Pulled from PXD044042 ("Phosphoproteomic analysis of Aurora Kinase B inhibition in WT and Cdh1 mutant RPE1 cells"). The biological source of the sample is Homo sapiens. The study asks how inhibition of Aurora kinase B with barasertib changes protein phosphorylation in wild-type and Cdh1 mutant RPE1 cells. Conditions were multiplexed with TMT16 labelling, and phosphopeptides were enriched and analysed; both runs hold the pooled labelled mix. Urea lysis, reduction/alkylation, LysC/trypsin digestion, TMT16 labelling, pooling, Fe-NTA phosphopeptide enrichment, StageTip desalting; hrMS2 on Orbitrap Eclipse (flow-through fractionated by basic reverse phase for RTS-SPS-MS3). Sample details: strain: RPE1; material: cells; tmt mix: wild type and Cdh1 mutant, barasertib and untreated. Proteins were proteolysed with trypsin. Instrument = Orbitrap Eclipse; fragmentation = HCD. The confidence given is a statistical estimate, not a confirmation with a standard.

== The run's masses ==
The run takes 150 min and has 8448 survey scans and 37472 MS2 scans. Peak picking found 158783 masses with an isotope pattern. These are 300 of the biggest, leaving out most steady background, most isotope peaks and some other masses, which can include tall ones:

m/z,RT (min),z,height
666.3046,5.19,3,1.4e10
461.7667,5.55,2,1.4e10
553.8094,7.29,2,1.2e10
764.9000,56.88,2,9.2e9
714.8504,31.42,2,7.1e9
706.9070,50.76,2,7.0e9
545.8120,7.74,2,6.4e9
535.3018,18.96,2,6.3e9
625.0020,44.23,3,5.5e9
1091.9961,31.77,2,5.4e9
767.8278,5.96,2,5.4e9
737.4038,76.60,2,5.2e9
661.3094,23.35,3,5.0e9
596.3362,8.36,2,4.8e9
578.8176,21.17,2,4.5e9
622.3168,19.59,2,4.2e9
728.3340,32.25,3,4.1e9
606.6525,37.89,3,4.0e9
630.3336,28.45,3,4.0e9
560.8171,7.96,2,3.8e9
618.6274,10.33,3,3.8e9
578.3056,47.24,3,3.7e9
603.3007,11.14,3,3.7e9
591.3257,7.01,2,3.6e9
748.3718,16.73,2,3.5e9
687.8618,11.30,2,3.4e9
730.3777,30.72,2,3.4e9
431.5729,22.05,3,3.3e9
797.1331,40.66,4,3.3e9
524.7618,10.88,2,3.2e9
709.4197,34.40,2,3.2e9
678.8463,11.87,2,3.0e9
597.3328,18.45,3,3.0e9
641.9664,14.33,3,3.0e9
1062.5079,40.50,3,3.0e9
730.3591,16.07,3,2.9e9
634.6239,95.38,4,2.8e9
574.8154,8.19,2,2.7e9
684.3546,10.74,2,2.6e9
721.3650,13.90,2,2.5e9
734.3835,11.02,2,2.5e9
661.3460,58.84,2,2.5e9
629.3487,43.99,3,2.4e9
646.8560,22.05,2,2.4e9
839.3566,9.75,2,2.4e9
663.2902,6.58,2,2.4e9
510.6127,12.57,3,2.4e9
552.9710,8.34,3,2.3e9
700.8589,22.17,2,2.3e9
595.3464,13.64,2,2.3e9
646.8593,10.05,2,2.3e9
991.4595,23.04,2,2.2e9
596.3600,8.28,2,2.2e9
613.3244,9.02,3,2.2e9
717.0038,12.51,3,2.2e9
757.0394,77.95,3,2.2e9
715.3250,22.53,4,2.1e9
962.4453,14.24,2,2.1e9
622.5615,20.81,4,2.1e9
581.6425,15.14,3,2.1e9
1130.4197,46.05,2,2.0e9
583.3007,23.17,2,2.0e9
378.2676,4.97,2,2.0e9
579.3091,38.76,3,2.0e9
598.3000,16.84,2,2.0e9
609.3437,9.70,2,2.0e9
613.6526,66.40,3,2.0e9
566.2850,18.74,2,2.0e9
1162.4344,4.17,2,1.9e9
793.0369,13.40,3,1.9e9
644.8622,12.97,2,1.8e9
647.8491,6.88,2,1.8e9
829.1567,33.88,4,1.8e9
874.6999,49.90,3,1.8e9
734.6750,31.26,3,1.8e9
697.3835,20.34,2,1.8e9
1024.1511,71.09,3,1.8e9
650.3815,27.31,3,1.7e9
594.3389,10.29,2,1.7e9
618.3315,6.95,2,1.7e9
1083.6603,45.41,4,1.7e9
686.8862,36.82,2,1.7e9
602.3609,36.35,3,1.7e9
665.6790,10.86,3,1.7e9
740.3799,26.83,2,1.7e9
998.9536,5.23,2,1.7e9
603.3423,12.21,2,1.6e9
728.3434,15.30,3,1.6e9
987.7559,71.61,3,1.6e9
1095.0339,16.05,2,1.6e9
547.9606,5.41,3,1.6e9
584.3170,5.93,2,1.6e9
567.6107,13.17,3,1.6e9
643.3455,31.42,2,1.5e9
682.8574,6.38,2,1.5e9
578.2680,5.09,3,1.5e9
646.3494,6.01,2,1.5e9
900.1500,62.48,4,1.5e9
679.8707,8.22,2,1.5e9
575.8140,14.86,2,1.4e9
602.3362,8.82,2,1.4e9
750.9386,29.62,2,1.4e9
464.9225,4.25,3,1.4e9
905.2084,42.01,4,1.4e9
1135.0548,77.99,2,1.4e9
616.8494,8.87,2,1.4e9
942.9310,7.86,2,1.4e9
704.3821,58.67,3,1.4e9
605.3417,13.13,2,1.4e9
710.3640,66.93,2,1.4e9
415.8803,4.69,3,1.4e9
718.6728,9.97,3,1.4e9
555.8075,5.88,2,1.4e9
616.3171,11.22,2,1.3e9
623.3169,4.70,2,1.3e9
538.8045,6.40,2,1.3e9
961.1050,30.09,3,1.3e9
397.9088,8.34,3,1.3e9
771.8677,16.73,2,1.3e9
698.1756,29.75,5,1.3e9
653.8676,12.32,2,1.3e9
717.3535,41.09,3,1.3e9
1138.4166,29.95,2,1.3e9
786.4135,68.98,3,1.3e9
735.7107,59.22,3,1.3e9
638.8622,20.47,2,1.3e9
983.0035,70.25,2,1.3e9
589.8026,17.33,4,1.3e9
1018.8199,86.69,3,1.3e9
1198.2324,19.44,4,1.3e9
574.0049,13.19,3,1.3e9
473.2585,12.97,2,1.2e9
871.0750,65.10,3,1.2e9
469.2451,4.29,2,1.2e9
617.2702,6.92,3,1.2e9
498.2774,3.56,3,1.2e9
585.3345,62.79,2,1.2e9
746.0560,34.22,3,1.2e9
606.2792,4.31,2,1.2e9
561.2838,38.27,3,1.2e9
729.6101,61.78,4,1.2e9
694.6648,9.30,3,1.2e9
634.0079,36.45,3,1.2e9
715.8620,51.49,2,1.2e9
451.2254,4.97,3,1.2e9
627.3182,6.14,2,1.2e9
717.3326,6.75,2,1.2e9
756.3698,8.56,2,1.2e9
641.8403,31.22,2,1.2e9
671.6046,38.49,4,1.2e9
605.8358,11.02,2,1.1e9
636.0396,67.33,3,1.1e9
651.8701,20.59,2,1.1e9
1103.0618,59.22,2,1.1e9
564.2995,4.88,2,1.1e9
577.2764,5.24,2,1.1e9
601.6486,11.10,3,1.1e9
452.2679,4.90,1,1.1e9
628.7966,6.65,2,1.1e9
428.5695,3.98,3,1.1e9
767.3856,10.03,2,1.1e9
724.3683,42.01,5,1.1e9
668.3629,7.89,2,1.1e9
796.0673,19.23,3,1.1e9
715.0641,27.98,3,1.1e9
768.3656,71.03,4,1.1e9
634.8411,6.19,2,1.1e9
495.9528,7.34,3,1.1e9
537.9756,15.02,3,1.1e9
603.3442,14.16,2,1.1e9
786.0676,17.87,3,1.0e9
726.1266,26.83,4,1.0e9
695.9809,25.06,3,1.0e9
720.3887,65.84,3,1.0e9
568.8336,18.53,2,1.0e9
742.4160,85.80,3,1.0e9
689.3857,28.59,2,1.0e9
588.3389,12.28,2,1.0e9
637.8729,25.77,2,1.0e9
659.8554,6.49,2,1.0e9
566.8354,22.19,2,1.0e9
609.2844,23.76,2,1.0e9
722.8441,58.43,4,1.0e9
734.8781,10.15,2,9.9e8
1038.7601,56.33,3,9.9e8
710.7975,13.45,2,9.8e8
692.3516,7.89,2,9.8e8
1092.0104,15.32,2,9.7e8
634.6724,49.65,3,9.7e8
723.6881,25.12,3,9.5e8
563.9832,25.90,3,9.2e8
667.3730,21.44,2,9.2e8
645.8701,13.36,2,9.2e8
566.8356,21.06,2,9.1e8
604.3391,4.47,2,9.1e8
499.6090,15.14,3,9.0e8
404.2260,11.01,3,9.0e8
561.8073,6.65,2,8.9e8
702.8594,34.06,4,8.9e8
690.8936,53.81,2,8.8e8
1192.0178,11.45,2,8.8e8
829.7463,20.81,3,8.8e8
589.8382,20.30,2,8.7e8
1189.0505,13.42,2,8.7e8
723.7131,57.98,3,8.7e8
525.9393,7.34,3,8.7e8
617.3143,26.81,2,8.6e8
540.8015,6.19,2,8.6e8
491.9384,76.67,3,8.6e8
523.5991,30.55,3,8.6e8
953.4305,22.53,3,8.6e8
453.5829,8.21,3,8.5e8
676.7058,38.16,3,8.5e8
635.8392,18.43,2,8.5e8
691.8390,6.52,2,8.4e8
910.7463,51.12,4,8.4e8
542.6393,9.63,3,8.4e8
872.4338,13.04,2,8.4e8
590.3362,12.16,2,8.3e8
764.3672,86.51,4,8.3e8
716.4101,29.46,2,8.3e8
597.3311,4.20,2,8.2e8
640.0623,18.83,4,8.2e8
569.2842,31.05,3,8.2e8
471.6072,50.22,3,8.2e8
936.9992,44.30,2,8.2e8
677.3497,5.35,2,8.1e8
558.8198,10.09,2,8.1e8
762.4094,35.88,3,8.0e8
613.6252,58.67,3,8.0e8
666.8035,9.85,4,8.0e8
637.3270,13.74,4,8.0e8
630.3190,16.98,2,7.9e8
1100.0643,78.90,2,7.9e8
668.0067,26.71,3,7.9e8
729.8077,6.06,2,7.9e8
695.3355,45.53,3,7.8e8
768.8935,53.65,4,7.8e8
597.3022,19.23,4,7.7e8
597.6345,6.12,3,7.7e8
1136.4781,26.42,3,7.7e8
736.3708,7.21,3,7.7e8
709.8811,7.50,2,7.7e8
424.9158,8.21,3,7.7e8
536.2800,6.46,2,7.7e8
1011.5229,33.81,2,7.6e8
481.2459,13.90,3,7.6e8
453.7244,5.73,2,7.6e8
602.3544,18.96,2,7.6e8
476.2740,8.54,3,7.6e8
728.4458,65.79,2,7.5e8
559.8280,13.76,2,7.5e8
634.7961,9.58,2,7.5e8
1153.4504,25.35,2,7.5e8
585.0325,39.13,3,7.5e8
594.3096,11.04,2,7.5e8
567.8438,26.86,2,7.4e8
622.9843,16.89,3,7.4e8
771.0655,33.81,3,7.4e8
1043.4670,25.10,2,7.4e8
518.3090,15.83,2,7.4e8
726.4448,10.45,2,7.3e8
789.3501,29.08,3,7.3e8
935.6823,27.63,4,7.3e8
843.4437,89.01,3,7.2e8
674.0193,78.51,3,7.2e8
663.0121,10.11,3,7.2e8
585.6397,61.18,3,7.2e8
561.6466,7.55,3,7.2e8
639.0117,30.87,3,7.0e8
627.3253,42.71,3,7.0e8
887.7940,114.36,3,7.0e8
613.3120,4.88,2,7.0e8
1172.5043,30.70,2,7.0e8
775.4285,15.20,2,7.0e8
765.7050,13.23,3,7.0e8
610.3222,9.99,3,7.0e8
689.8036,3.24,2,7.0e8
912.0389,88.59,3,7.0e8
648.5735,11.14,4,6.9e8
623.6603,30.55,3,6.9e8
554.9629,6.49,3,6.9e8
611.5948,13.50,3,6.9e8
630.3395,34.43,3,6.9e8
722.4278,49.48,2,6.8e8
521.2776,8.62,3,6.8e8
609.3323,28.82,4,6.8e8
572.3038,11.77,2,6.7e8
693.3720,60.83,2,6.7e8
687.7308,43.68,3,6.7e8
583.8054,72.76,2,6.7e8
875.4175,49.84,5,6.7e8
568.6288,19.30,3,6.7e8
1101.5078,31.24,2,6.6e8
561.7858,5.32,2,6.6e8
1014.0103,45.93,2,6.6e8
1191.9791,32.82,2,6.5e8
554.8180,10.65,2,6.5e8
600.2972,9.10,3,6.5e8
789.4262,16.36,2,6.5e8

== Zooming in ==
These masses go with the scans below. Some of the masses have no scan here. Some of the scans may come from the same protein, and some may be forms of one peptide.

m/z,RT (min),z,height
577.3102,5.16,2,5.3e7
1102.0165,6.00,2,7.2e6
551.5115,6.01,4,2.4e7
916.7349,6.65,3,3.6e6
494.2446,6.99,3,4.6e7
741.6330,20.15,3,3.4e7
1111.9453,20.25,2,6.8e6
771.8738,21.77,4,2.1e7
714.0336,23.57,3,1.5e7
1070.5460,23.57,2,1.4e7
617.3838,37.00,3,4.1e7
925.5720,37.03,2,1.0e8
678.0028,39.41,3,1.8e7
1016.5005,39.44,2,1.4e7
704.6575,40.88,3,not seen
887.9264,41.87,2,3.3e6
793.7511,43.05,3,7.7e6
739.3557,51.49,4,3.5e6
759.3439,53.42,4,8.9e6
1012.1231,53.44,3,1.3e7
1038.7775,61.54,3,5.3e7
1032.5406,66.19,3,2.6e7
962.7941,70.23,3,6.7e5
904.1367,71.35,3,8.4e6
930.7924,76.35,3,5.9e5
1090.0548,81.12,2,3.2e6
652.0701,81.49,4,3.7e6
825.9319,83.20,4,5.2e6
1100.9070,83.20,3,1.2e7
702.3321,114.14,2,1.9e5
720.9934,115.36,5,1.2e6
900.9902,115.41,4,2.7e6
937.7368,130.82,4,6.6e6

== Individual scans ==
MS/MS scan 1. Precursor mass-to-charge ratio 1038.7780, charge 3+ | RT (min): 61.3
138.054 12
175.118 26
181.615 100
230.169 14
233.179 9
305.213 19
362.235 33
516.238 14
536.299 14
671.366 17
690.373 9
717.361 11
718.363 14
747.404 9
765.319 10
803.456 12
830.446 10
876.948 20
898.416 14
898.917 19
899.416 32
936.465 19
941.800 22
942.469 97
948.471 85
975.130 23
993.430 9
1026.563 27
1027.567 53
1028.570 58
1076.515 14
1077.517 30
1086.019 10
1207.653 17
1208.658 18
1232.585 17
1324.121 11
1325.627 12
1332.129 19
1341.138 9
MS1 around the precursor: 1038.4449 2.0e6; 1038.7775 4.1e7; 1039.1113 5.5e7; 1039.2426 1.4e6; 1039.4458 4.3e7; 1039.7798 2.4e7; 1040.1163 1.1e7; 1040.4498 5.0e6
Fragment ions:
| m/z | ion |
|---|---|
| 175.118 | y1 |
| 305.213 | whole tag |
| 362.235 | b1 |
| 671.366 | b4 |
| 717.361 | y9 |
| 830.446 | y10 |
| 1026.563 | y12 |
Peptide candidates:
  (+304.21)-GPPDFS(+79.97)S(+79.97)DEEREPT(+79.97)PVLGSGAAAAGR [0.55]
  something unlisted [0.45]

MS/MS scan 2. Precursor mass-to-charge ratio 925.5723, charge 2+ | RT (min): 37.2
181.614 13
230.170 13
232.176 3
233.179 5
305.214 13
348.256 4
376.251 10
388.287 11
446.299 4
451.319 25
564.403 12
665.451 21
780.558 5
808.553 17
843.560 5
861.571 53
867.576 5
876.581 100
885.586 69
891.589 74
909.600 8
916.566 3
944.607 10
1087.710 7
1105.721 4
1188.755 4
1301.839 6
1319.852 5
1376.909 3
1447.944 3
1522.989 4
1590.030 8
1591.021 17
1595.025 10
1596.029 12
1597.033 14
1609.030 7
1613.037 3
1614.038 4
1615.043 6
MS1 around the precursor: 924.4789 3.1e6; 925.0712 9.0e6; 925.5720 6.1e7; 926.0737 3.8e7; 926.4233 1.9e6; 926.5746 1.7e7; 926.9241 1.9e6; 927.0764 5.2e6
Fragment ions:
| m/z | ion |
|---|---|
| 305.214 | whole tag |
| 348.256 | a1 |
| 376.251 | b1 |
| 451.319 | y1 |
| 564.403 | y2 |
| 665.451 | y3 |
| 780.558 | a2 |
| 808.553 | b2 |
| 843.560 | y5-H2O |
| 861.571 | y5 |
| 876.581 | p-H3PO4++ |
| 891.589 | b3-H3PO4 |
| 916.566 | p-H2O++ |
| 944.607 | y6-H3PO4 |
| 1087.710 | b5-H3PO4 |
| 1188.755 | b6-H3PO4 |
| 1301.839 | b7-H3PO4 |
| 1376.909 | y7-H3PO4 |
Peptide candidates:
  (+304.21)-AK(+304.21)T(+79.97)PVTLK(+304.21) [0.99]

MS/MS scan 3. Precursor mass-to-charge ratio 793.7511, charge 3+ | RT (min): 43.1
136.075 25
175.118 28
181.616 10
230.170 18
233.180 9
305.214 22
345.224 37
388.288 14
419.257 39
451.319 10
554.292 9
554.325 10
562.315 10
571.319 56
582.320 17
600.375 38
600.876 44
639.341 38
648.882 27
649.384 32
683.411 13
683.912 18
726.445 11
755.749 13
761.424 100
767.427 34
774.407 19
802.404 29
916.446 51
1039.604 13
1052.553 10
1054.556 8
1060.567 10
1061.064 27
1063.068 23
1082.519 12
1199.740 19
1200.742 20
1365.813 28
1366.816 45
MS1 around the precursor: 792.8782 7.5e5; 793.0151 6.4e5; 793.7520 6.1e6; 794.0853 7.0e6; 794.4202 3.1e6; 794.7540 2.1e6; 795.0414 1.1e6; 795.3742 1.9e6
Fragment ions:
| m/z | ion |
|---|---|
| 136.075 | immonium Y |
| 175.118 | y1 |
| 305.214 | whole tag |
| 345.224 | y3 |
| 419.257 | b1 |
| 554.292 | y5-NH3 |
| 554.325 | a2 |
| 571.319 | y5 |
| 582.320 | b2 |
| 600.375 | y8++ |
| 600.876 | y8++ 13C |
| 639.341 | b3 |
| 683.411 | y10-H3PO4++ |
| 683.912 | y10-H3PO4++ 13C |
| 774.407 | a4 |
| 802.404 | b4 |
| 916.446 | b5 |
| 1082.519 | b7-H3PO4 |
| 1199.740 | y8 |
| 1200.742 | y8 13C |
| 1365.813 | y10-H3PO4 |
| 1366.816 | y10-H3PO4 13C |
Peptide candidates:
  (+304.21)-NYGYNPS(+79.97)PVK(+304.21)PEGLR [0.99]

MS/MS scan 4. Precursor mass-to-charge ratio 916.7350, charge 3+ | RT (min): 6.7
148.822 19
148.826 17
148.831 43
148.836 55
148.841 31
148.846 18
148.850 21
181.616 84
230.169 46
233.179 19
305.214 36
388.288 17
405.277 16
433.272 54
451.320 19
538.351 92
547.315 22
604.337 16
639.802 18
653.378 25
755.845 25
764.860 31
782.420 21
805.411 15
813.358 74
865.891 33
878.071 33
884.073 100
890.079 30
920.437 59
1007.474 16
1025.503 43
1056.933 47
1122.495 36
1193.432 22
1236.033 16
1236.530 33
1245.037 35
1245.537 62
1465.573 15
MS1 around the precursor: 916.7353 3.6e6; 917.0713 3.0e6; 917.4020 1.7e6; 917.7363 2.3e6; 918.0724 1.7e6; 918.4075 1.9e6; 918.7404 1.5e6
Fragment ions:
| m/z | ion |
|---|---|
| 305.214 | whole tag |
| 405.277 | a1 |
| 433.272 | b1 |
| 451.320 | y1 |
| 538.351 | y2 |
| 547.315 | b2 |
| 604.337 | b3 |
| 639.802 | b9++ |
| 653.378 | y3 |
| 755.845 | b11-H3PO4++ |
| 764.860 | y10-H3PO4++ |
| 782.420 | y4 |
| 805.411 | b5 |
| 813.358 | b12-H3PO4++ |
| 865.891 | y12-H3PO4++ |
| 884.073 | p-H3PO4+++ |
| 920.437 | b6 |
| 1007.474 | b7 |
| 1025.503 | y6 |
| 1056.933 | b16-H3PO4++ |
| 1122.495 | b8 |
Peptide candidates:
  (+304.21)-QNGSNDSDRYS(+79.97)DNEEDSK(+304.21) [0.99]

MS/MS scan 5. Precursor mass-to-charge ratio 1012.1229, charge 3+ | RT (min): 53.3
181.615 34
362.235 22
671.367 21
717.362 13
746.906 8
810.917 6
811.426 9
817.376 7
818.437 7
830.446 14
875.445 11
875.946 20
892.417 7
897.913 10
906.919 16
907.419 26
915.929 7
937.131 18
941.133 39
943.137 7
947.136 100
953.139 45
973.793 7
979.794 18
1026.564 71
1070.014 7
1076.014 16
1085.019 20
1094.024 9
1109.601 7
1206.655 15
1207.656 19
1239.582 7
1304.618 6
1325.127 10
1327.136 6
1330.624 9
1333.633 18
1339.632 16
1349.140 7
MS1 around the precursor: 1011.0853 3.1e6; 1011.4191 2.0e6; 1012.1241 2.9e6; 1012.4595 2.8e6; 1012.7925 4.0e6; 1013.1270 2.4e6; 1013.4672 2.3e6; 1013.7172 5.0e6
Fragment ions:
| m/z | ion |
|---|---|
| 362.235 | b1 |
| 671.367 | b4 |
| 717.362 | y9 |
| 810.917 | y17-H3PO4++ |
| 811.426 | y17-H3PO4++ 13C |
| 818.437 | b5 |
| 830.446 | y10 |
| 875.445 | y18-H3PO4++ |
| 875.946 | y18-H3PO4++ 13C |
| 1026.564 | y12 |
| 1109.601 | y13-H3PO4 |
| 1206.655 | y14-H3PO4 |
| 1207.656 | y14-H3PO4 13C |
Peptide candidates:
  (+304.21)-GPPDFS(+79.97)SDEEREPT(+79.97)PVLGSGAAAAGR [0.55]
  (+304.21)-GPPDFSS(+79.97)DEEREPT(+79.97)PVLGSGAAAAGR [0.35]

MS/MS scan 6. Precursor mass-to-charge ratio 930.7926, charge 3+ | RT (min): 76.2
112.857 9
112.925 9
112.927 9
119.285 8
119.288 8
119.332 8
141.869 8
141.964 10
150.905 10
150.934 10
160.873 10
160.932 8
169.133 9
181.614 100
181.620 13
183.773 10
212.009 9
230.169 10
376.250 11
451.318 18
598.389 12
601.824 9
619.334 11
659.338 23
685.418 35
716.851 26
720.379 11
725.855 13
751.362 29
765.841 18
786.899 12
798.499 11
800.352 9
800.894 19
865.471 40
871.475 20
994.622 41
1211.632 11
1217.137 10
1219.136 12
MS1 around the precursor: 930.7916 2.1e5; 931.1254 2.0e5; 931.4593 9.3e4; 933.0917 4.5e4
Fragment ions:
| m/z | ion |
|---|---|
| 376.250 | b1 |
| 451.318 | y1 |
| 598.389 | y2 |
| 601.824 | b9-H3PO4++ |
| 619.334 | b3 |
| 659.338 | b10-H3PO4++ |
| 685.418 | y3 |
| 716.851 | b11-H3PO4++ |
| 720.379 | b4 |
| 765.841 | b11++ |
| 798.499 | y4 |
| 800.352 | b12-H3PO4++ |
| 994.622 | y6 |
Peptide candidates:
  (+304.21)-AQDTIS(+79.97)RGSDDS(+79.97)VPVISFK(+304.21) [0.50]
  (+304.21)-AQDTISRGS(+79.97)DDS(+79.97)VPVISFK(+304.21) [0.45]

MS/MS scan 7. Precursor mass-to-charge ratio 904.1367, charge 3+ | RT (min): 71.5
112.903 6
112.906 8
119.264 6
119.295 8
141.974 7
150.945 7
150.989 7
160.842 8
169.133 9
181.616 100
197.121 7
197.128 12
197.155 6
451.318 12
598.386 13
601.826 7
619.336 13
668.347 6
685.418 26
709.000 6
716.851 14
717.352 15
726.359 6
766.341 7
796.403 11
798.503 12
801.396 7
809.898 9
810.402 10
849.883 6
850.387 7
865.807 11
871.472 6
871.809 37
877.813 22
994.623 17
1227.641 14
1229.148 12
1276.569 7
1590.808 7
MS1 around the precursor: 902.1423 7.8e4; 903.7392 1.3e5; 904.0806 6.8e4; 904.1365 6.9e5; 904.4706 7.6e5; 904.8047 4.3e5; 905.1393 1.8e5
Fragment ions:
| m/z | ion |
|---|---|
| 451.318 | y1 |
| 598.386 | y2 |
| 601.826 | b9-H3PO4++ |
| 619.336 | b3 |
| 685.418 | y3 |
| 716.851 | b11-H3PO4++ |
| 717.352 | b11-H3PO4++ 13C |
| 798.503 | y4 |
| 809.898 | b13-H3PO4++ |
| 810.402 | b13-H3PO4++ 13C |
| 849.883 | b13-H2O++ |
| 850.387 | b13-H2O++ 13C |
| 871.472 | p-H3PO4+++ |
| 994.623 | y6 |
Peptide candidates:
  (+304.21)-AQDTISRGS(+79.97)DDSVPVISFK(+304.21) [0.35]
  (+304.21)-AQDTIS(+79.97)RGSDDSVPVISFK(+304.21) [0.30]
  (+304.21)-AQDT(+79.97)ISRGSDDSVPVISFK(+304.21) [0.25]

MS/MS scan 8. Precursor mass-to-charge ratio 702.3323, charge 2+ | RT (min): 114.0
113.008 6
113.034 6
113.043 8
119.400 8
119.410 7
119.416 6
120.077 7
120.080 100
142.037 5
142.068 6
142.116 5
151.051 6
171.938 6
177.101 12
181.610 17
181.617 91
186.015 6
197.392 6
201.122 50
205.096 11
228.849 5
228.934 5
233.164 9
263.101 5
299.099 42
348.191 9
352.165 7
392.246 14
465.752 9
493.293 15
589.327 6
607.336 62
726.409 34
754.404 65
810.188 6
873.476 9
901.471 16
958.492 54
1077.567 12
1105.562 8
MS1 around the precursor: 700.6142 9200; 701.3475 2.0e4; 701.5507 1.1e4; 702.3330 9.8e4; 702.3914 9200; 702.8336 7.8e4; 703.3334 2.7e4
Fragment ions:
| m/z | ion |
|---|---|
| 120.080 | immonium F |
| 177.101 | int(FG-CO) |
| 186.015 | y1 |
| 201.122 | y2-H3PO4 |
| 205.096 | int(FG) |
| 299.099 | y2 |
| 348.191 | y3-H3PO4 |
| 352.165 | int(FFG) |
| 392.246 | b1 |
| 493.293 | b2 |
| 589.327 | b3-H2O |
| 607.336 | b3 |
| 726.409 | a4 |
| 754.404 | b4 |
| 873.476 | a5 |
| 901.471 | b5 |
| 958.492 | b6 |
| 1077.567 | a7 |
| 1105.562 | b7 |
Peptide candidates:
  (+304.21)-STNFFGFLS(+79.97) [0.99]

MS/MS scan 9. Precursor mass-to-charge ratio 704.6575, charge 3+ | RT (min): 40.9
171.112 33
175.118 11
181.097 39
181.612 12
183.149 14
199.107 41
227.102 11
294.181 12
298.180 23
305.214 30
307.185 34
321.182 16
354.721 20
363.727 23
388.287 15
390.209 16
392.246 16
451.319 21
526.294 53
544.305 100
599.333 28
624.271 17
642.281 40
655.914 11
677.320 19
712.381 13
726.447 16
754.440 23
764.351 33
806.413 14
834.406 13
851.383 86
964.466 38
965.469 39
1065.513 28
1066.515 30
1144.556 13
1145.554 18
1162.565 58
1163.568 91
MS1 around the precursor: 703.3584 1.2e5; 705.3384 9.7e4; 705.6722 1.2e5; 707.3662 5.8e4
Fragment ions:
| m/z | ion |
|---|---|
| 175.118 | y1 |
| 305.214 | whole tag |
| 390.209 | y3 |
| 392.246 | b1 |
| 642.281 | b3-H3PO4 |
| 677.320 | y6 |
| 764.351 | y7 |
| 851.383 | y8 |
| 964.466 | y9 |
| 965.469 | y9 13C |
| 1065.513 | y10 |
| 1066.515 | y10 13C |
| 1144.556 | y11-H2O |
| 1162.565 | y11 |
Peptide candidates:
  (+304.21)-SS(+79.97)T(+79.97)PLPTISSSAENTR [0.95]

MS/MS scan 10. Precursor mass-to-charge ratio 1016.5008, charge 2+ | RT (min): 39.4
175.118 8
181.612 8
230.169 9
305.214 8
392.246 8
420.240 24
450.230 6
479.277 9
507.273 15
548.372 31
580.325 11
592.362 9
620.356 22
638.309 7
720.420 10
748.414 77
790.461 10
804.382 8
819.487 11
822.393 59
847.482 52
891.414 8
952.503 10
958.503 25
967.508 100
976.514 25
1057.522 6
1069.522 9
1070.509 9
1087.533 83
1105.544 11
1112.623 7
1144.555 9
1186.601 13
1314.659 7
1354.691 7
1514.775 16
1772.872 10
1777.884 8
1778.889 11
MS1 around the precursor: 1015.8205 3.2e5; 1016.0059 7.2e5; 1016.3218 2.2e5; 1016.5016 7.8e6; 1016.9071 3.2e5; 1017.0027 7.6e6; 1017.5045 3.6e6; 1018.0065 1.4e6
Fragment ions:
| m/z | ion |
|---|---|
| 175.118 | y1 |
| 305.214 | whole tag |
| 392.246 | b1 |
| 479.277 | b2 |
| 580.325 | b3 |
| 790.461 | b5 |
| 967.508 | p-H3PO4++ |
| 1144.555 | y11-H3PO4 |
| 1354.691 | y13-H3PO4 |
Peptide candidates:
  (+304.21)-SSTPLPTISS(+79.97)SAENTR [0.25]
  (+304.21)-SSTPLPTIS(+79.97)SSAENTR [0.20]
  (+304.21)-SSTPLPTISSS(+79.97)AENTR [0.15]
  (+304.21)-SSTPLPT(+79.97)ISSSAENTR [0.15]
  something unlisted [0.25]

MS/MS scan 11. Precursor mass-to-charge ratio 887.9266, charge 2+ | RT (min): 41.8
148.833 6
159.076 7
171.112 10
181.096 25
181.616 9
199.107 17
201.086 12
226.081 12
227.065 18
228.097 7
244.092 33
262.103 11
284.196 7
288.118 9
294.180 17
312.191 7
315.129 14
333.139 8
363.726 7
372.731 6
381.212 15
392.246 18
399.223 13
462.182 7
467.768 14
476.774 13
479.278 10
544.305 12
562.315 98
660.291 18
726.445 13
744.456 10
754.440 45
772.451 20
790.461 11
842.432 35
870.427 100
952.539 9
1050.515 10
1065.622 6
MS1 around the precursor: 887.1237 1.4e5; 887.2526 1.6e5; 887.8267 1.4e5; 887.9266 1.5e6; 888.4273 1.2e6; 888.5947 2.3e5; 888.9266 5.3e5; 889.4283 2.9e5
Fragment ions:
| m/z | ion |
|---|---|
| 159.076 | int(SA) |
| 171.112 | int(PT-CO) |
| 181.096 | int(PT-H2O) |
| 199.107 | int(PT) |
| 201.086 | int(AE) |
| 244.092 | y2-H2O |
| 262.103 | y2 |
| 288.118 | int(SAE) |
| 294.180 | int(LPT-H2O) |
| 312.191 | int(LPT) |
| 315.129 | y3-H2O |
| 333.139 | y3 |
| 392.246 | b1 |
| 399.223 | int(PTIS) |
| 479.278 | b2 |
| 562.315 | b3-H3PO4 |
| 660.291 | b3 |
| 772.451 | b5-H3PO4 |
| 842.432 | a5 |
| 870.427 | b5 |
| 1050.515 | b7-H2O |
Peptide candidates:
  (+304.21)-SST(+79.97)PLPTISSSAEN [0.85]
  something unlisted [0.15]

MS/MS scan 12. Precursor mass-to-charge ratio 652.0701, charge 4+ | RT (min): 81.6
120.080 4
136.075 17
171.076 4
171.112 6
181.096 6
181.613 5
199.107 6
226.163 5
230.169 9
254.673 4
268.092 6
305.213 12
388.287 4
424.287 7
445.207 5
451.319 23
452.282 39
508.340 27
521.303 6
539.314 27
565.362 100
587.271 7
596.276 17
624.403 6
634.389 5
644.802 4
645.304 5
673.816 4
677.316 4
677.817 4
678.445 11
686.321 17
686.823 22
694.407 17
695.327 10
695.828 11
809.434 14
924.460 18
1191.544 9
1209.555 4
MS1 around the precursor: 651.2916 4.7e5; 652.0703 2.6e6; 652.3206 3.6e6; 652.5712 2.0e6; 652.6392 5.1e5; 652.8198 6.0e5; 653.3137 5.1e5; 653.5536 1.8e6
Fragment ions:
| m/z | ion |
|---|---|
| 120.080 | immonium F |
| 136.075 | immonium Y |
| 171.112 | int(LG) |
| 181.096 | int(PT-H2O) |
| 199.107 | int(PT) |
| 226.163 | y1++ |
| 254.673 | y2++ |
| 305.213 | whole tag |
| 424.287 | a1 |
| 451.319 | y1 |
| 452.282 | b1 |
| 508.340 | y2 |
| 565.362 | b2 |
| 678.445 | y4 |
| 694.407 | b3 |
| 809.434 | b4 |
| 924.460 | b5 |
| 1209.555 | b8-H3PO4 |
Peptide candidates:
  (+304.21)-FLEDDTS(+79.97)DPTYTSALGGK(+304.21) [0.45]
  (+304.21)-FLEDDT(+79.97)SDPTYTSALGGK(+304.21) [0.15]
  (+304.21)-FLEDDTSDPTYTS(+79.97)ALGGK(+304.21) [0.15]
  (+304.21)-FLEDDTSDPT(+79.97)YTSALGGK(+304.21) [0.10]
  something unlisted [0.15]

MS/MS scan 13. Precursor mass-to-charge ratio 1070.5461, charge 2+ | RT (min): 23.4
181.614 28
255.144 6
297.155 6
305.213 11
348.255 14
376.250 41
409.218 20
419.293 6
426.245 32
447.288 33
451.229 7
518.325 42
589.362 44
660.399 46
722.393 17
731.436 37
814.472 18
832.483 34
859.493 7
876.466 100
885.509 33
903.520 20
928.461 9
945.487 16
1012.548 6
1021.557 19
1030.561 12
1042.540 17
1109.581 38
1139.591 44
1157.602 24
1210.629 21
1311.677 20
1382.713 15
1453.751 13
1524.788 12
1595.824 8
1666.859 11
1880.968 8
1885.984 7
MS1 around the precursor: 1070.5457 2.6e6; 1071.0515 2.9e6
Fragment ions:
| m/z | ion |
|---|---|
| 255.144 | y2-NH3 |
| 297.155 | int(PAQ) |
| 305.213 | whole tag |
| 348.255 | a1 |
| 376.250 | b1 |
| 409.218 | y4-NH3 |
| 419.293 | a2 |
| 426.245 | y4 |
| 447.288 | b2 |
| 451.229 | int(PGPAQ) |
| 518.325 | b3 |
| 589.362 | b4 |
| 660.399 | b5 |
| 722.393 | y7 |
| 731.436 | b6 |
| 814.472 | b7-H2O |
| 832.483 | b7 |
| 876.466 | y9 |
| 885.509 | b8-H2O |
| 903.520 | b8 |
| 945.487 | y10-H3PO4 |
| 1021.557 | p-H3PO4++ |
| 1042.540 | y11-H3PO4 |
| 1139.591 | y12-H3PO4 |
| 1210.629 | y13-H3PO4 |
| 1311.677 | y14-H3PO4 |
| 1382.713 | y15-H3PO4 |
| 1453.751 | y16-H3PO4 |
| 1524.788 | y17-H3PO4 |
| 1595.824 | y18-H3PO4 |
| 1666.859 | y19-H3PO4 |
Peptide candidates:
  (+304.21)-AAAAAATAPPS(+79.97)PGPAQPGPR [0.99]

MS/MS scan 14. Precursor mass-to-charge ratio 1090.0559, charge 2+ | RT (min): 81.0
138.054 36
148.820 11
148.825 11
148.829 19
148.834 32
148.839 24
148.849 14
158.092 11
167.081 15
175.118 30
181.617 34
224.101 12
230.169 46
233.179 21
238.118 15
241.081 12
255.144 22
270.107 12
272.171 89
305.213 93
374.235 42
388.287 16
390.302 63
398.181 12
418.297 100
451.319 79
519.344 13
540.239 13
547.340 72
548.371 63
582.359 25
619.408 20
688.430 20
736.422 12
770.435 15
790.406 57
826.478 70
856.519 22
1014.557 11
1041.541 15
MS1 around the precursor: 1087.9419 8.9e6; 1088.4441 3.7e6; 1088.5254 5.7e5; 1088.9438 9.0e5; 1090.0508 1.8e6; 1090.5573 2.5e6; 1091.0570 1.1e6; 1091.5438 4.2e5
Fragment ions:
| m/z | ion |
|---|---|
| 305.213 | whole tag |
| 390.302 | a1 |
| 418.297 | b1 |
| 451.319 | y1 |
| 519.344 | a2 |
| 547.340 | b2 |
| 582.359 | y2 |
| 770.435 | b5-H3PO4 |
| 826.478 | y4 |
Peptide candidates:
  (+304.21)-IEPGS(+79.97)LNEEPFMK(+304.21) [0.99]

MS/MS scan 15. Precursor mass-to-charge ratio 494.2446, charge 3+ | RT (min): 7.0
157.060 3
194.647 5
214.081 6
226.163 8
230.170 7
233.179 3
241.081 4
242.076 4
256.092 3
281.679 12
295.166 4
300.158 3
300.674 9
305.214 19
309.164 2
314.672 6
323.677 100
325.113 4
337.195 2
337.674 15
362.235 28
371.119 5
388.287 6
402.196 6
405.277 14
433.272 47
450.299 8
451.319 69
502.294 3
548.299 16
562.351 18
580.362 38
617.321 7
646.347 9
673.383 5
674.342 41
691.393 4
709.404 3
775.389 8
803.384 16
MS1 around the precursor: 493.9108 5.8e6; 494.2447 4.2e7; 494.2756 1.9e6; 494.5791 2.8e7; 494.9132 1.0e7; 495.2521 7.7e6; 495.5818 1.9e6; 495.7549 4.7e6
Fragment ions:
| m/z | ion |
|---|---|
| 226.163 | y1++ |
| 281.679 | y2-H2O++ |
| 305.214 | whole tag |
| 362.235 | b1 |
| 405.277 | a2 |
| 433.272 | b2 |
| 451.319 | y1 |
| 548.299 | b3 |
| 562.351 | y2-H2O |
| 580.362 | y2 |
| 617.321 | b4-H3PO4 |
| 674.342 | b5-H3PO4 |
| 691.393 | y3-H2O |
| 709.404 | y3 |
| 803.384 | b6-H3PO4 |
Peptide candidates:
  (+304.21)-GADS(+79.97)GEEK(+304.21) [0.99]

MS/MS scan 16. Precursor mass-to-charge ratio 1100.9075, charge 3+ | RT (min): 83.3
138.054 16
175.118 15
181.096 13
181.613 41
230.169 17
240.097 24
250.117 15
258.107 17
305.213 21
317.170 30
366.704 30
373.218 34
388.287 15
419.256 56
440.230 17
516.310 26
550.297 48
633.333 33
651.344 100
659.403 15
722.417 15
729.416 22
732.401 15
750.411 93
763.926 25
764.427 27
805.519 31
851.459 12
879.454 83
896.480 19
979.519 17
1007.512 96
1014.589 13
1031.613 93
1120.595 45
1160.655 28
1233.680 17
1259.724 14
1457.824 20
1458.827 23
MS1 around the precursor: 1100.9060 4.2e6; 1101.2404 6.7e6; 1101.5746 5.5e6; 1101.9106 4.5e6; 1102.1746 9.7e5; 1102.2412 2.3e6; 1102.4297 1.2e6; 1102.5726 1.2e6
Fragment ions:
| m/z | ion |
|---|---|
| 175.118 | y1 |
| 240.097 | int(EQ-H2O) |
| 258.107 | int(EQ) |
| 305.213 | whole tag |
| 373.218 | y3 |
| 419.256 | b1 |
| 516.310 | y6++ |
| 550.297 | b2 |
| 633.333 | b3-H2O |
| 651.344 | b3 |
| 659.403 | int(PEK(+304.21)) |
| 722.417 | a4 |
| 729.416 | y10++ |
| 732.401 | b4-H2O |
| 750.411 | b4 |
| 763.926 | y11-H3PO4++ |
| 764.427 | y11-H3PO4++ 13C |
| 805.519 | y4 |
| 851.459 | a5 |
| 879.454 | b5 |
| 979.519 | a6 |
| 1007.512 | b6 |
| 1014.589 | y6-NH3 |
| 1031.613 | y6 |
| 1120.595 | b7 |
| 1160.655 | y7 |
| 1233.680 | b8 |
| 1259.724 | y8 |
| 1457.824 | y10 |
| 1458.827 | y10 13C |
Peptide candidates:
  (+304.21)-NMTVEQLLTGSPTS(+79.97)PTVEPEK(+304.21)PTR [0.90]
  (+304.21)-NMTVEQLLTGS(+79.97)PTSPTVEPEK(+304.21)PTR [0.05]

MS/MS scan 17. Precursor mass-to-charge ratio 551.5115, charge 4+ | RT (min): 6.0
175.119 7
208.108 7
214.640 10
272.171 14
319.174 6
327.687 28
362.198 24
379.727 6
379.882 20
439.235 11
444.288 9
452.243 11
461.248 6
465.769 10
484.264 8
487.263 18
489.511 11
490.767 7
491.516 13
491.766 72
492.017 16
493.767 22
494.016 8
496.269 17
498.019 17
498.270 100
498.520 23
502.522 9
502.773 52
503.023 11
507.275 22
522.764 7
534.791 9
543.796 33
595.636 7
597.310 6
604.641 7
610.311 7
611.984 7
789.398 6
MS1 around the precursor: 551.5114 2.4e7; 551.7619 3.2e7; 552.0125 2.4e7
Fragment ions:
| m/z | ion |
|---|---|
| 175.119 | y1 |
| 214.640 | y3++ |
| 272.171 | y2 |
| 319.174 | y5-NH3++ |
| 327.687 | y5++ |
| 362.198 | y6-H3PO4++ |
| 379.727 | b4++ |
| 461.248 | y8-H3PO4++ |
| 465.769 | b6++ |
| 543.796 | b8-H3PO4++ |
Peptide candidates:
  (+304.21)-RPAEATSS(+79.97)PTS(+79.97)PERPR [0.80]
  (+304.21)-RPAEATS(+79.97)SPTS(+79.97)PERPR [0.15]

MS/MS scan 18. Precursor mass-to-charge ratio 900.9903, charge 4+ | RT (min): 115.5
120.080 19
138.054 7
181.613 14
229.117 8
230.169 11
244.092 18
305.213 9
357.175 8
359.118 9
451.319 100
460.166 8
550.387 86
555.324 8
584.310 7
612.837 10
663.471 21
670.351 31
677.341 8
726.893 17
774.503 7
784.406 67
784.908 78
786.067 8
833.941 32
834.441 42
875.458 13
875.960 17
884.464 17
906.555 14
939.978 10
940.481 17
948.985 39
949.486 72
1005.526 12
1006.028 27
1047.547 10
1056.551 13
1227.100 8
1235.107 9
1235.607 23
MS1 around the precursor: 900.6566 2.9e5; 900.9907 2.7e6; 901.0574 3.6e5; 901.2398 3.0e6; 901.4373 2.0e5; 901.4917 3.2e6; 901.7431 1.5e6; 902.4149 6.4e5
Fragment ions:
| m/z | ion |
|---|---|
| 229.117 | int(DL) |
| 244.092 | int(NE) |
| 305.213 | whole tag |
| 357.175 | int(LDQ) |
| 359.118 | int(NED) |
| 451.319 | y1 |
| 460.166 | int(TNED) |
| 550.387 | y2 |
| 555.324 | b4++ |
| 612.837 | b5++ |
| 663.471 | y3 |
| 670.351 | b6++ |
| 677.341 | b3 |
| 726.893 | b7++ |
| 774.503 | y4-NH3 |
| 784.406 | b8++ |
| 784.908 | b8++ 13C |
| 833.941 | b9++ |
| 834.441 | b9++ 13C |
| 875.458 | b10-H2O++ |
| 875.960 | b10-H2O++ 13C |
| 884.464 | b10++ |
| 906.555 | y5 |
| 939.978 | b11-H2O++ |
| 940.481 | b11-H2O++ 13C |
| 948.985 | b11++ |
| 949.486 | b11++ 13C |
| 1005.526 | b12++ |
| 1006.028 | b12++ 13C |
| 1047.547 | b13-NH3++ |
| 1235.107 | b16++ |
| 1235.607 | b16++ 13C |
Peptide candidates:
  (+304.21)-QEDK(+304.21)DDLDVTELTNEDLLDQLVK(+304.21) [0.99]

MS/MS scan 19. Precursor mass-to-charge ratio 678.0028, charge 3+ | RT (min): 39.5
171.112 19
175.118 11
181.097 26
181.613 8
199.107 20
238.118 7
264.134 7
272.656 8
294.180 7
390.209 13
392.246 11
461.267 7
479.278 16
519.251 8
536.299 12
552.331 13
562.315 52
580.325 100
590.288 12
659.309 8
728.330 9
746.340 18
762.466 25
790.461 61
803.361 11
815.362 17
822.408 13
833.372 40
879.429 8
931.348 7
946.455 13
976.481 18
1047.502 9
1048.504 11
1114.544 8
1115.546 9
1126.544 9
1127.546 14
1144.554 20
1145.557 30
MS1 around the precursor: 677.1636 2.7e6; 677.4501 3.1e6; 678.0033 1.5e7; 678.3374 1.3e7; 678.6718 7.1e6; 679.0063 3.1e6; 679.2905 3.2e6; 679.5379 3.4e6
Compared with scan 9, the neutral mass is about 79.96 Da lighter. Shared peaks include scan 9's b1, y1 and y3.
Fragment ions:
| m/z | ion |
|---|---|
| 171.112 | int(TP-CO) |
| 175.118 | y1 |
| 181.097 | int(TP-H2O) |
| 199.107 | int(TP) |
| 390.209 | y3 |
| 392.246 | b1 |
| 461.267 | b2-H2O |
| 479.278 | b2 |
| 519.251 | y4 |
| 552.331 | a3 |
| 562.315 | b3-H2O |
| 580.325 | b3 |
| 590.288 | y5 |
| 659.309 | y6-H3PO4 |
| 746.340 | y7-H3PO4 |
| 762.466 | a5 |
| 790.461 | b5 |
| 833.372 | y8-H3PO4 |
| 931.348 | y8 |
| 946.455 | y9-H3PO4 |
| 1047.502 | y10-H3PO4 |
| 1048.504 | y10-H3PO4 13C |
| 1144.554 | y11-H3PO4 |
Peptide candidates:
  (+304.21)-SSTPLPTISSS(+79.97)AENTR [0.90]
  (+304.21)-SSTPLPTISS(+79.97)SAENTR [0.05]

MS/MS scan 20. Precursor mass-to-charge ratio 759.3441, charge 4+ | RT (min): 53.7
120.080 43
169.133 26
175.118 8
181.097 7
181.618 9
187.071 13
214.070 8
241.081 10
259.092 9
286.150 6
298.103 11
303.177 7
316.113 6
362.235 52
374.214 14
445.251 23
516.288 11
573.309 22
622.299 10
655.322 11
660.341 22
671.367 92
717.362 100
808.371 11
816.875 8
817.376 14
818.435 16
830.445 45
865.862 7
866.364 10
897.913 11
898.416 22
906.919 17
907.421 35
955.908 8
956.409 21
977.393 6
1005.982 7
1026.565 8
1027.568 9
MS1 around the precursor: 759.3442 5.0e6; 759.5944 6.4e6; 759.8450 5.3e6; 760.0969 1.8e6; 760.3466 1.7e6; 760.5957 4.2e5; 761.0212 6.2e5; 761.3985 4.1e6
Fragment ions:
| m/z | ion |
|---|---|
| 120.080 | immonium F |
| 175.118 | y1 |
| 241.081 | int(EE-H2O) |
| 259.092 | int(EE) |
| 286.150 | y3-NH3 |
| 303.177 | y3 |
| 362.235 | b1 |
| 374.214 | y4 |
| 445.251 | y5 |
| 516.288 | y6 |
| 573.309 | y7 |
| 660.341 | y8 |
| 671.367 | b4 |
| 717.362 | y9 |
| 816.875 | b12-H3PO4++ |
| 817.376 | b12-H3PO4++ 13C |
| 818.435 | b5 |
| 830.445 | y10 |
| 865.862 | b12++ |
| 866.364 | b12++ 13C |
| 955.908 | b14-H3PO4++ |
| 1026.565 | y12 |
| 1027.568 | y12 13C |
Peptide candidates:
  (+304.21)-GPPDFS(+79.97)SDEEREPT(+79.97)PVLGSGAAAAGR [0.50]
  (+304.21)-GPPDFSS(+79.97)DEEREPT(+79.97)PVLGSGAAAAGR [0.45]

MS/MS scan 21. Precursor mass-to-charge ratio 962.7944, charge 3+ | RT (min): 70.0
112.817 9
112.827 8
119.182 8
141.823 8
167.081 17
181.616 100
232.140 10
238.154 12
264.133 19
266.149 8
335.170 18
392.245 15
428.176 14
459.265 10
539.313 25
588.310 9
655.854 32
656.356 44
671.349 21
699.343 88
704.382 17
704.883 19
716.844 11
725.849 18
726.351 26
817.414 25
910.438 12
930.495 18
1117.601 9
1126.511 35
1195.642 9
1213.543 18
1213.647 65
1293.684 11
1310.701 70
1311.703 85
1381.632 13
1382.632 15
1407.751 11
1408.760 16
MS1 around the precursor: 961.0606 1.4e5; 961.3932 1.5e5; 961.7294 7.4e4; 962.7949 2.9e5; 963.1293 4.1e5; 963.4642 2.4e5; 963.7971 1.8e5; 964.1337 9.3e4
Fragment ions:
| m/z | ion |
|---|---|
| 232.140 | y2 |
| 392.245 | b1 |
| 428.176 | int(PGGTD) |
| 459.265 | y4 |
| 539.313 | b2 |
| 588.310 | y5 |
| 655.854 | y12++ |
| 656.356 | y12++ 13C |
| 671.349 | a3 |
| 699.343 | b3 |
| 704.382 | y13++ |
| 704.883 | y13++ 13C |
| 817.414 | y7 |
| 910.438 | b6 |
| 930.495 | y8 |
| 1126.511 | b8 |
| 1195.642 | y11-H2O |
| 1213.543 | b9 |
| 1213.647 | y11 |
| 1293.684 | y12-NH3 |
| 1310.701 | y12 |
| 1311.703 | y12 13C |
| 1381.632 | b11-H3PO4 |
| 1382.632 | b11-H3PO4 13C |
| 1407.751 | y13 |
| 1408.760 | y13 13C |
Peptide candidates:
  (+304.21)-SFC(+57.02)PGGTDSVS(+79.97)PPPSVITQENLGR [0.98]

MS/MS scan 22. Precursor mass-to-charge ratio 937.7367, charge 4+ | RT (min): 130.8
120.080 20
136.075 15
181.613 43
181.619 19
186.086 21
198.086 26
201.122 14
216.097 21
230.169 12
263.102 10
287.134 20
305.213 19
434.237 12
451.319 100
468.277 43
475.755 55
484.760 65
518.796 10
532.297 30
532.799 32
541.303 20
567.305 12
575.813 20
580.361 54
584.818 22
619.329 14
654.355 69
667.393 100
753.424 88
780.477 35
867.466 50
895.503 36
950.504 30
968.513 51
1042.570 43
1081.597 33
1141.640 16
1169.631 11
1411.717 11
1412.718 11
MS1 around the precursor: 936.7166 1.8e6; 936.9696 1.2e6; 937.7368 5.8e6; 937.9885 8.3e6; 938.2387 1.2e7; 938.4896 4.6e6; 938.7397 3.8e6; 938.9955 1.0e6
Fragment ions:
| m/z | ion |
|---|---|
| 120.080 | immonium F |
| 136.075 | immonium Y |
| 186.086 | int(NA) |
| 198.086 | int(NT-H2O) |
| 201.122 | int(LS) |
| 216.097 | int(NT) |
| 263.102 | int(FD) |
| 287.134 | int(TNA) |
| 305.213 | whole tag |
| 451.319 | y1 |
| 468.277 | b1 |
| 580.361 | y2 |
| 654.355 | b2 |
| 667.393 | y3 |
| 753.424 | b3 |
| 780.477 | y4 |
| 867.466 | b4 |
| 895.503 | y5 |
| 950.504 | b5-H2O |
| 968.513 | b5 |
| 1042.570 | y6 |
| 1081.597 | b6 |
| 1141.640 | y7 |
| 1411.717 | b10-H2O |
| 1412.718 | b10-H2O 13C |
Peptide candidates:
  (+304.21)-YWVNTLSSSSLLTNADYTTGQVFDLSEK(+304.21) [0.90]

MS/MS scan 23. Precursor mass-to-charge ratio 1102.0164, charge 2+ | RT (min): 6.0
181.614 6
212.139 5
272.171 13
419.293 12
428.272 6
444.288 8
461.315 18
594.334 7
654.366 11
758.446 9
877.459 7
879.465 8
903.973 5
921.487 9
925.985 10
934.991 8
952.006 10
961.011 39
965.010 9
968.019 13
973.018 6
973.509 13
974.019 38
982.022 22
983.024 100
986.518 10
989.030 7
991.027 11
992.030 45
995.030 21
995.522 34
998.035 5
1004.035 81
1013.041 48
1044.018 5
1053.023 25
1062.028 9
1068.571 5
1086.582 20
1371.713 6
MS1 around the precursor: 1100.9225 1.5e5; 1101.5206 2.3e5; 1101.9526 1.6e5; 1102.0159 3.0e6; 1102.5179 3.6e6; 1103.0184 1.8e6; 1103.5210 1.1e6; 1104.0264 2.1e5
Fragment ions:
| m/z | ion |
|---|---|
| 272.171 | y2 |
| 428.272 | y3 |
| 461.315 | b1 |
| 654.366 | y5 |
| 758.446 | b4 |
| 921.487 | y8-H3PO4 |
| 1053.023 | p-H3PO4++ |
| 1086.582 | b8-H3PO4 |
Peptide candidates:
  (+304.21)-RPAEATSS(+79.97)PTS(+79.97)PERPR [0.55]
  (+304.21)-RPAEATSS(+79.97)PT(+79.97)SPERPR [0.15]
  (+304.21)-RPAEATS(+79.97)SPTS(+79.97)PERPR [0.05]
  (+304.21)-RPAEAT(+79.97)SSPTS(+79.97)PERPR [0.05]
  something unlisted [0.20]

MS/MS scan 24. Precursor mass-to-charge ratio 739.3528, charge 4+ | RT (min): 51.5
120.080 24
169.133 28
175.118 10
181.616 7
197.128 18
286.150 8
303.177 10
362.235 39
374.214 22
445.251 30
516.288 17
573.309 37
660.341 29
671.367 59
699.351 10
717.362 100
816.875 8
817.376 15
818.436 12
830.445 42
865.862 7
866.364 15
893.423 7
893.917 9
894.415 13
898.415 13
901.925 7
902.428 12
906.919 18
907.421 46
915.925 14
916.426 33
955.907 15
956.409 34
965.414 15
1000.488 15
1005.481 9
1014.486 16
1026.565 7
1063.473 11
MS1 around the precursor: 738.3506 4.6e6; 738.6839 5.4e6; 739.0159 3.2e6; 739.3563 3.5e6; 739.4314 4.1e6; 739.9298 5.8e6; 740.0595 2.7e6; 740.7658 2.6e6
Fragment ions:
| m/z | ion |
|---|---|
| 120.080 | immonium F |
| 169.133 | int(PV-CO) |
| 175.118 | y1 |
| 197.128 | int(PV) |
| 286.150 | y3-NH3 |
| 303.177 | y3 |
| 362.235 | b1 |
| 374.214 | y4 |
| 445.251 | y5 |
| 516.288 | y6 |
| 573.309 | y7 |
| 660.341 | y8 |
| 671.367 | b4 |
| 699.351 | y9-H2O |
| 717.362 | y9 |
| 816.875 | b12-H3PO4++ |
| 817.376 | b12-H3PO4++ 13C |
| 818.436 | b5 |
| 830.445 | y10 |
| 865.862 | b12++ |
| 915.925 | b14-H3PO4++ |
| 955.907 | b14-H2O++ |
| 956.409 | b14-NH3++ |
| 1026.565 | y12 |
Peptide candidates:
  (+304.21)-GPPDFS(+79.97)SDEEREPTPVLGSGAAAAGR [0.55]
  (+304.21)-GPPDFSS(+79.97)DEEREPTPVLGSGAAAAGR [0.40]

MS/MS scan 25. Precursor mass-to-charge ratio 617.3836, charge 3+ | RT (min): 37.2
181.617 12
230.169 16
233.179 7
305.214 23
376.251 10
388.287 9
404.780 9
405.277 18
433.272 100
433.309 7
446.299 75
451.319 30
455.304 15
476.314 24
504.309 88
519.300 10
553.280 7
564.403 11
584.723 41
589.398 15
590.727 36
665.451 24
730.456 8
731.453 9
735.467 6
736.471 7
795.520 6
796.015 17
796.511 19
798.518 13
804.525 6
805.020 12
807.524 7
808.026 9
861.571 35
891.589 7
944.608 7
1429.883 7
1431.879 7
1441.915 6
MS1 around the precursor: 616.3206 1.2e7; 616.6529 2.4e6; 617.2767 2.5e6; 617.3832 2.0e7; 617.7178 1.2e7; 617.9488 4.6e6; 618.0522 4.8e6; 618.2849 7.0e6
Same neutral mass as scan 2, at another charge and at about the same time. The peaks in common include scan 2's b1, y1, y2, y3 and y5.
Fragment ions:
| m/z | ion |
|---|---|
| 305.214 | whole tag |
| 376.251 | b1 |
| 404.780 | b2++ |
| 433.309 | y1-H2O |
| 446.299 | b3-H3PO4++ |
| 451.319 | y1 |
| 564.403 | y2 |
| 584.723 | p-H3PO4+++ |
| 665.451 | y3 |
| 861.571 | y5 |
| 891.589 | b3-H3PO4 |
| 944.608 | y6-H3PO4 |
Peptide candidates:
  (+304.21)-AK(+304.21)T(+79.97)PVTLK(+304.21) [0.99]

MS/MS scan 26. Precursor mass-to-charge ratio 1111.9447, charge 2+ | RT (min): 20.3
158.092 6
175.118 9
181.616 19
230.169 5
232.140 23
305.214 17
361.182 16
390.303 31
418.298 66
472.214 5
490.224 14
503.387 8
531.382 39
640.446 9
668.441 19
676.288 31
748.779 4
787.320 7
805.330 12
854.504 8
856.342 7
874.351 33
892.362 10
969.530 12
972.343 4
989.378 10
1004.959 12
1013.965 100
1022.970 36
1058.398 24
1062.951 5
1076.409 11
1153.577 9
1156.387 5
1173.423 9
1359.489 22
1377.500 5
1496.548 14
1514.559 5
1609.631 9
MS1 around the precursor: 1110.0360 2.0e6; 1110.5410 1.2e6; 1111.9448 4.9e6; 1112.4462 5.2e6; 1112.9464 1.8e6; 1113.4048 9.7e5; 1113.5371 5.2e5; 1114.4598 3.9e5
Fragment ions:
| m/z | ion |
|---|---|
| 158.092 | y1-NH3 |
| 175.118 | y1 |
| 232.140 | y2 |
| 305.214 | whole tag |
| 361.182 | y3 |
| 390.303 | a1 |
| 418.298 | b1 |
| 472.214 | y4-H2O |
| 490.224 | y4 |
| 503.387 | a2 |
| 531.382 | b2 |
| 640.446 | a3 |
| 668.441 | b3 |
| 676.288 | y6 |
| 787.320 | y7-H2O |
| 805.330 | y7 |
| 854.504 | b5 |
| 874.351 | y8-H3PO4 |
| 969.530 | b6 |
| 989.378 | y9-H3PO4 |
| 1062.951 | p-H3PO4++ |
| 1153.577 | b8-H3PO4 |
Peptide candidates:
  (+304.21)-LIHGEDS(+79.97)DS(+79.97)EGEEEGR [0.99]

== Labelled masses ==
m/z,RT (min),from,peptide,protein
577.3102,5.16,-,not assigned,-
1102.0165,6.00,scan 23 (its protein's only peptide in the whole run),(+304.21)-RPAEATSS(+79.97)PTS(+79.97)PERPR (site uncertain),MMTAG2 (rests on one peptide)
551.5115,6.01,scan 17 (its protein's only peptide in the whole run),(+304.21)-RPAEATSS(+79.97)PTS(+79.97)PERPR (site uncertain),MMTAG2 (rests on one peptide)
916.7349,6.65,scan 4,(+304.21)-QNGSNDSDRYS(+79.97)DNEEDSK(+304.21),TMPO
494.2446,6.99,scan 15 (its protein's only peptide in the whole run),(+304.21)-GADS(+79.97)GEEK(+304.21),PBDC1 (rests on one peptide)
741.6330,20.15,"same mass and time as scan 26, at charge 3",(+304.21)-LIHGEDS(+79.97)DS(+79.97)EGEEEGR,UBE2O
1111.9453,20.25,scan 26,(+304.21)-LIHGEDS(+79.97)DS(+79.97)EGEEEGR,UBE2O
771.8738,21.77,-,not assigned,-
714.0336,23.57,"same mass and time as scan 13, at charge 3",(+304.21)-AAAAAATAPPS(+79.97)PGPAQPGPR,SAMD1
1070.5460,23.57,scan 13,(+304.21)-AAAAAATAPPS(+79.97)PGPAQPGPR,SAMD1
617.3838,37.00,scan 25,(+304.21)-AK(+304.21)T(+79.97)PVTLK(+304.21),TMPO
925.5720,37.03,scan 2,(+304.21)-AK(+304.21)T(+79.97)PVTLK(+304.21),TMPO
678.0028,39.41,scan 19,(+304.21)-SSTPLPTISSS(+79.97)AENTR (site uncertain),TMPO
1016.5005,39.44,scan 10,(+304.21)-SSTPLPTISS(+79.97)SAENTR (only a guess),"TMPO, if the peptide is right"
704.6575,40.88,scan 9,(+304.21)-SS(+79.97)T(+79.97)PLPTISSSAENTR,TMPO
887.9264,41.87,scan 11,(+304.21)-SST(+79.97)PLPTISSSAEN,TMPO
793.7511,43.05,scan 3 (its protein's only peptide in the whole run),(+304.21)-NYGYNPS(+79.97)PVK(+304.21)PEGLR,SETDB1 (rests on one peptide)
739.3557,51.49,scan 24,(+304.21)-GPPDFS(+79.97)SDEEREPTPVLGSGAAAAGR (site uncertain),TMPO
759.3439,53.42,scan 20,(+304.21)-GPPDFS(+79.97)SDEEREPT(+79.97)PVLGSGAAAAGR (site uncertain),TMPO
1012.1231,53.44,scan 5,(+304.21)-GPPDFS(+79.97)SDEEREPT(+79.97)PVLGSGAAAAGR (site uncertain),TMPO
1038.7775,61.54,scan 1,(+304.21)-GPPDFS(+79.97)S(+79.97)DEEREPT(+79.97)PVLGSGAAAAGR (uncertain),"TMPO, if the peptide is right"
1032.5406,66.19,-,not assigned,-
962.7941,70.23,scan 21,(+304.21)-SFC(+57.02)PGGTDSVS(+79.97)PPPSVITQENLGR,UBE2O
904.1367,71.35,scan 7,(+304.21)-AQDTISRGS(+79.97)DDSVPVISFK(+304.21) (site uncertain),RPS6KC1
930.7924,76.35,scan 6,(+304.21)-AQDTIS(+79.97)RGSDDS(+79.97)VPVISFK(+304.21) (site uncertain),RPS6KC1
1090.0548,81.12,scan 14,(+304.21)-IEPGS(+79.97)LNEEPFMK(+304.21),RPS6KC1
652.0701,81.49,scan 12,(+304.21)-FLEDDTS(+79.97)DPTYTSALGGK(+304.21) (site uncertain),EPHB2
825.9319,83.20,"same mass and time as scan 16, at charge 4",(+304.21)-NMTVEQLLTGSPTS(+79.97)PTVEPEK(+304.21)PTR (site uncertain),UBE2O
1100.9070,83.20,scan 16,(+304.21)-NMTVEQLLTGSPTS(+79.97)PTVEPEK(+304.21)PTR (site uncertain),UBE2O
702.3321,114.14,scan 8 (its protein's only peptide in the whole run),(+304.21)-STNFFGFLS(+79.97),DGKA (rests on one peptide)
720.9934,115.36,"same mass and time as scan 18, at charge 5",(+304.21)-QEDK(+304.21)DDLDVTELTNEDLLDQLVK(+304.21),TMPO
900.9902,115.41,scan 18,(+304.21)-QEDK(+304.21)DDLDVTELTNEDLLDQLVK(+304.21),TMPO
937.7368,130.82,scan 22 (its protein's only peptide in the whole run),(+304.21)-YWVNTLSSSSLLTNADYTTGQVFDLSEK(+304.21),COPS5 (rests on one peptide)

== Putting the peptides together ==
- Scans 2, 4, 5, 9, 11, 18, 19, 20, 24 and 25: 6 peptides of Lamina-associated polypeptide 2, isoforms beta/gamma (TMPO, P42167). These scans cover residues 61-86, 104-126, 158-191 and 206-213 of its 454 residues. Scans 1 and 10 may belong here too.
- Scans 6, 7 and 14: 2 peptides of Ribosomal protein S6 kinase delta-1 (RPS6KC1, Q96S38). These scans cover residues 524-536 and 656-674 of its 1066 residues.
- Scans 16, 21 and 26: 3 peptides of (E3-independent) E2 ubiquitin-conjugating enzyme (UBE2O, Q9C0C9). These scans cover residues 81-96, 312-335 and 826-849 of its 1292 residues.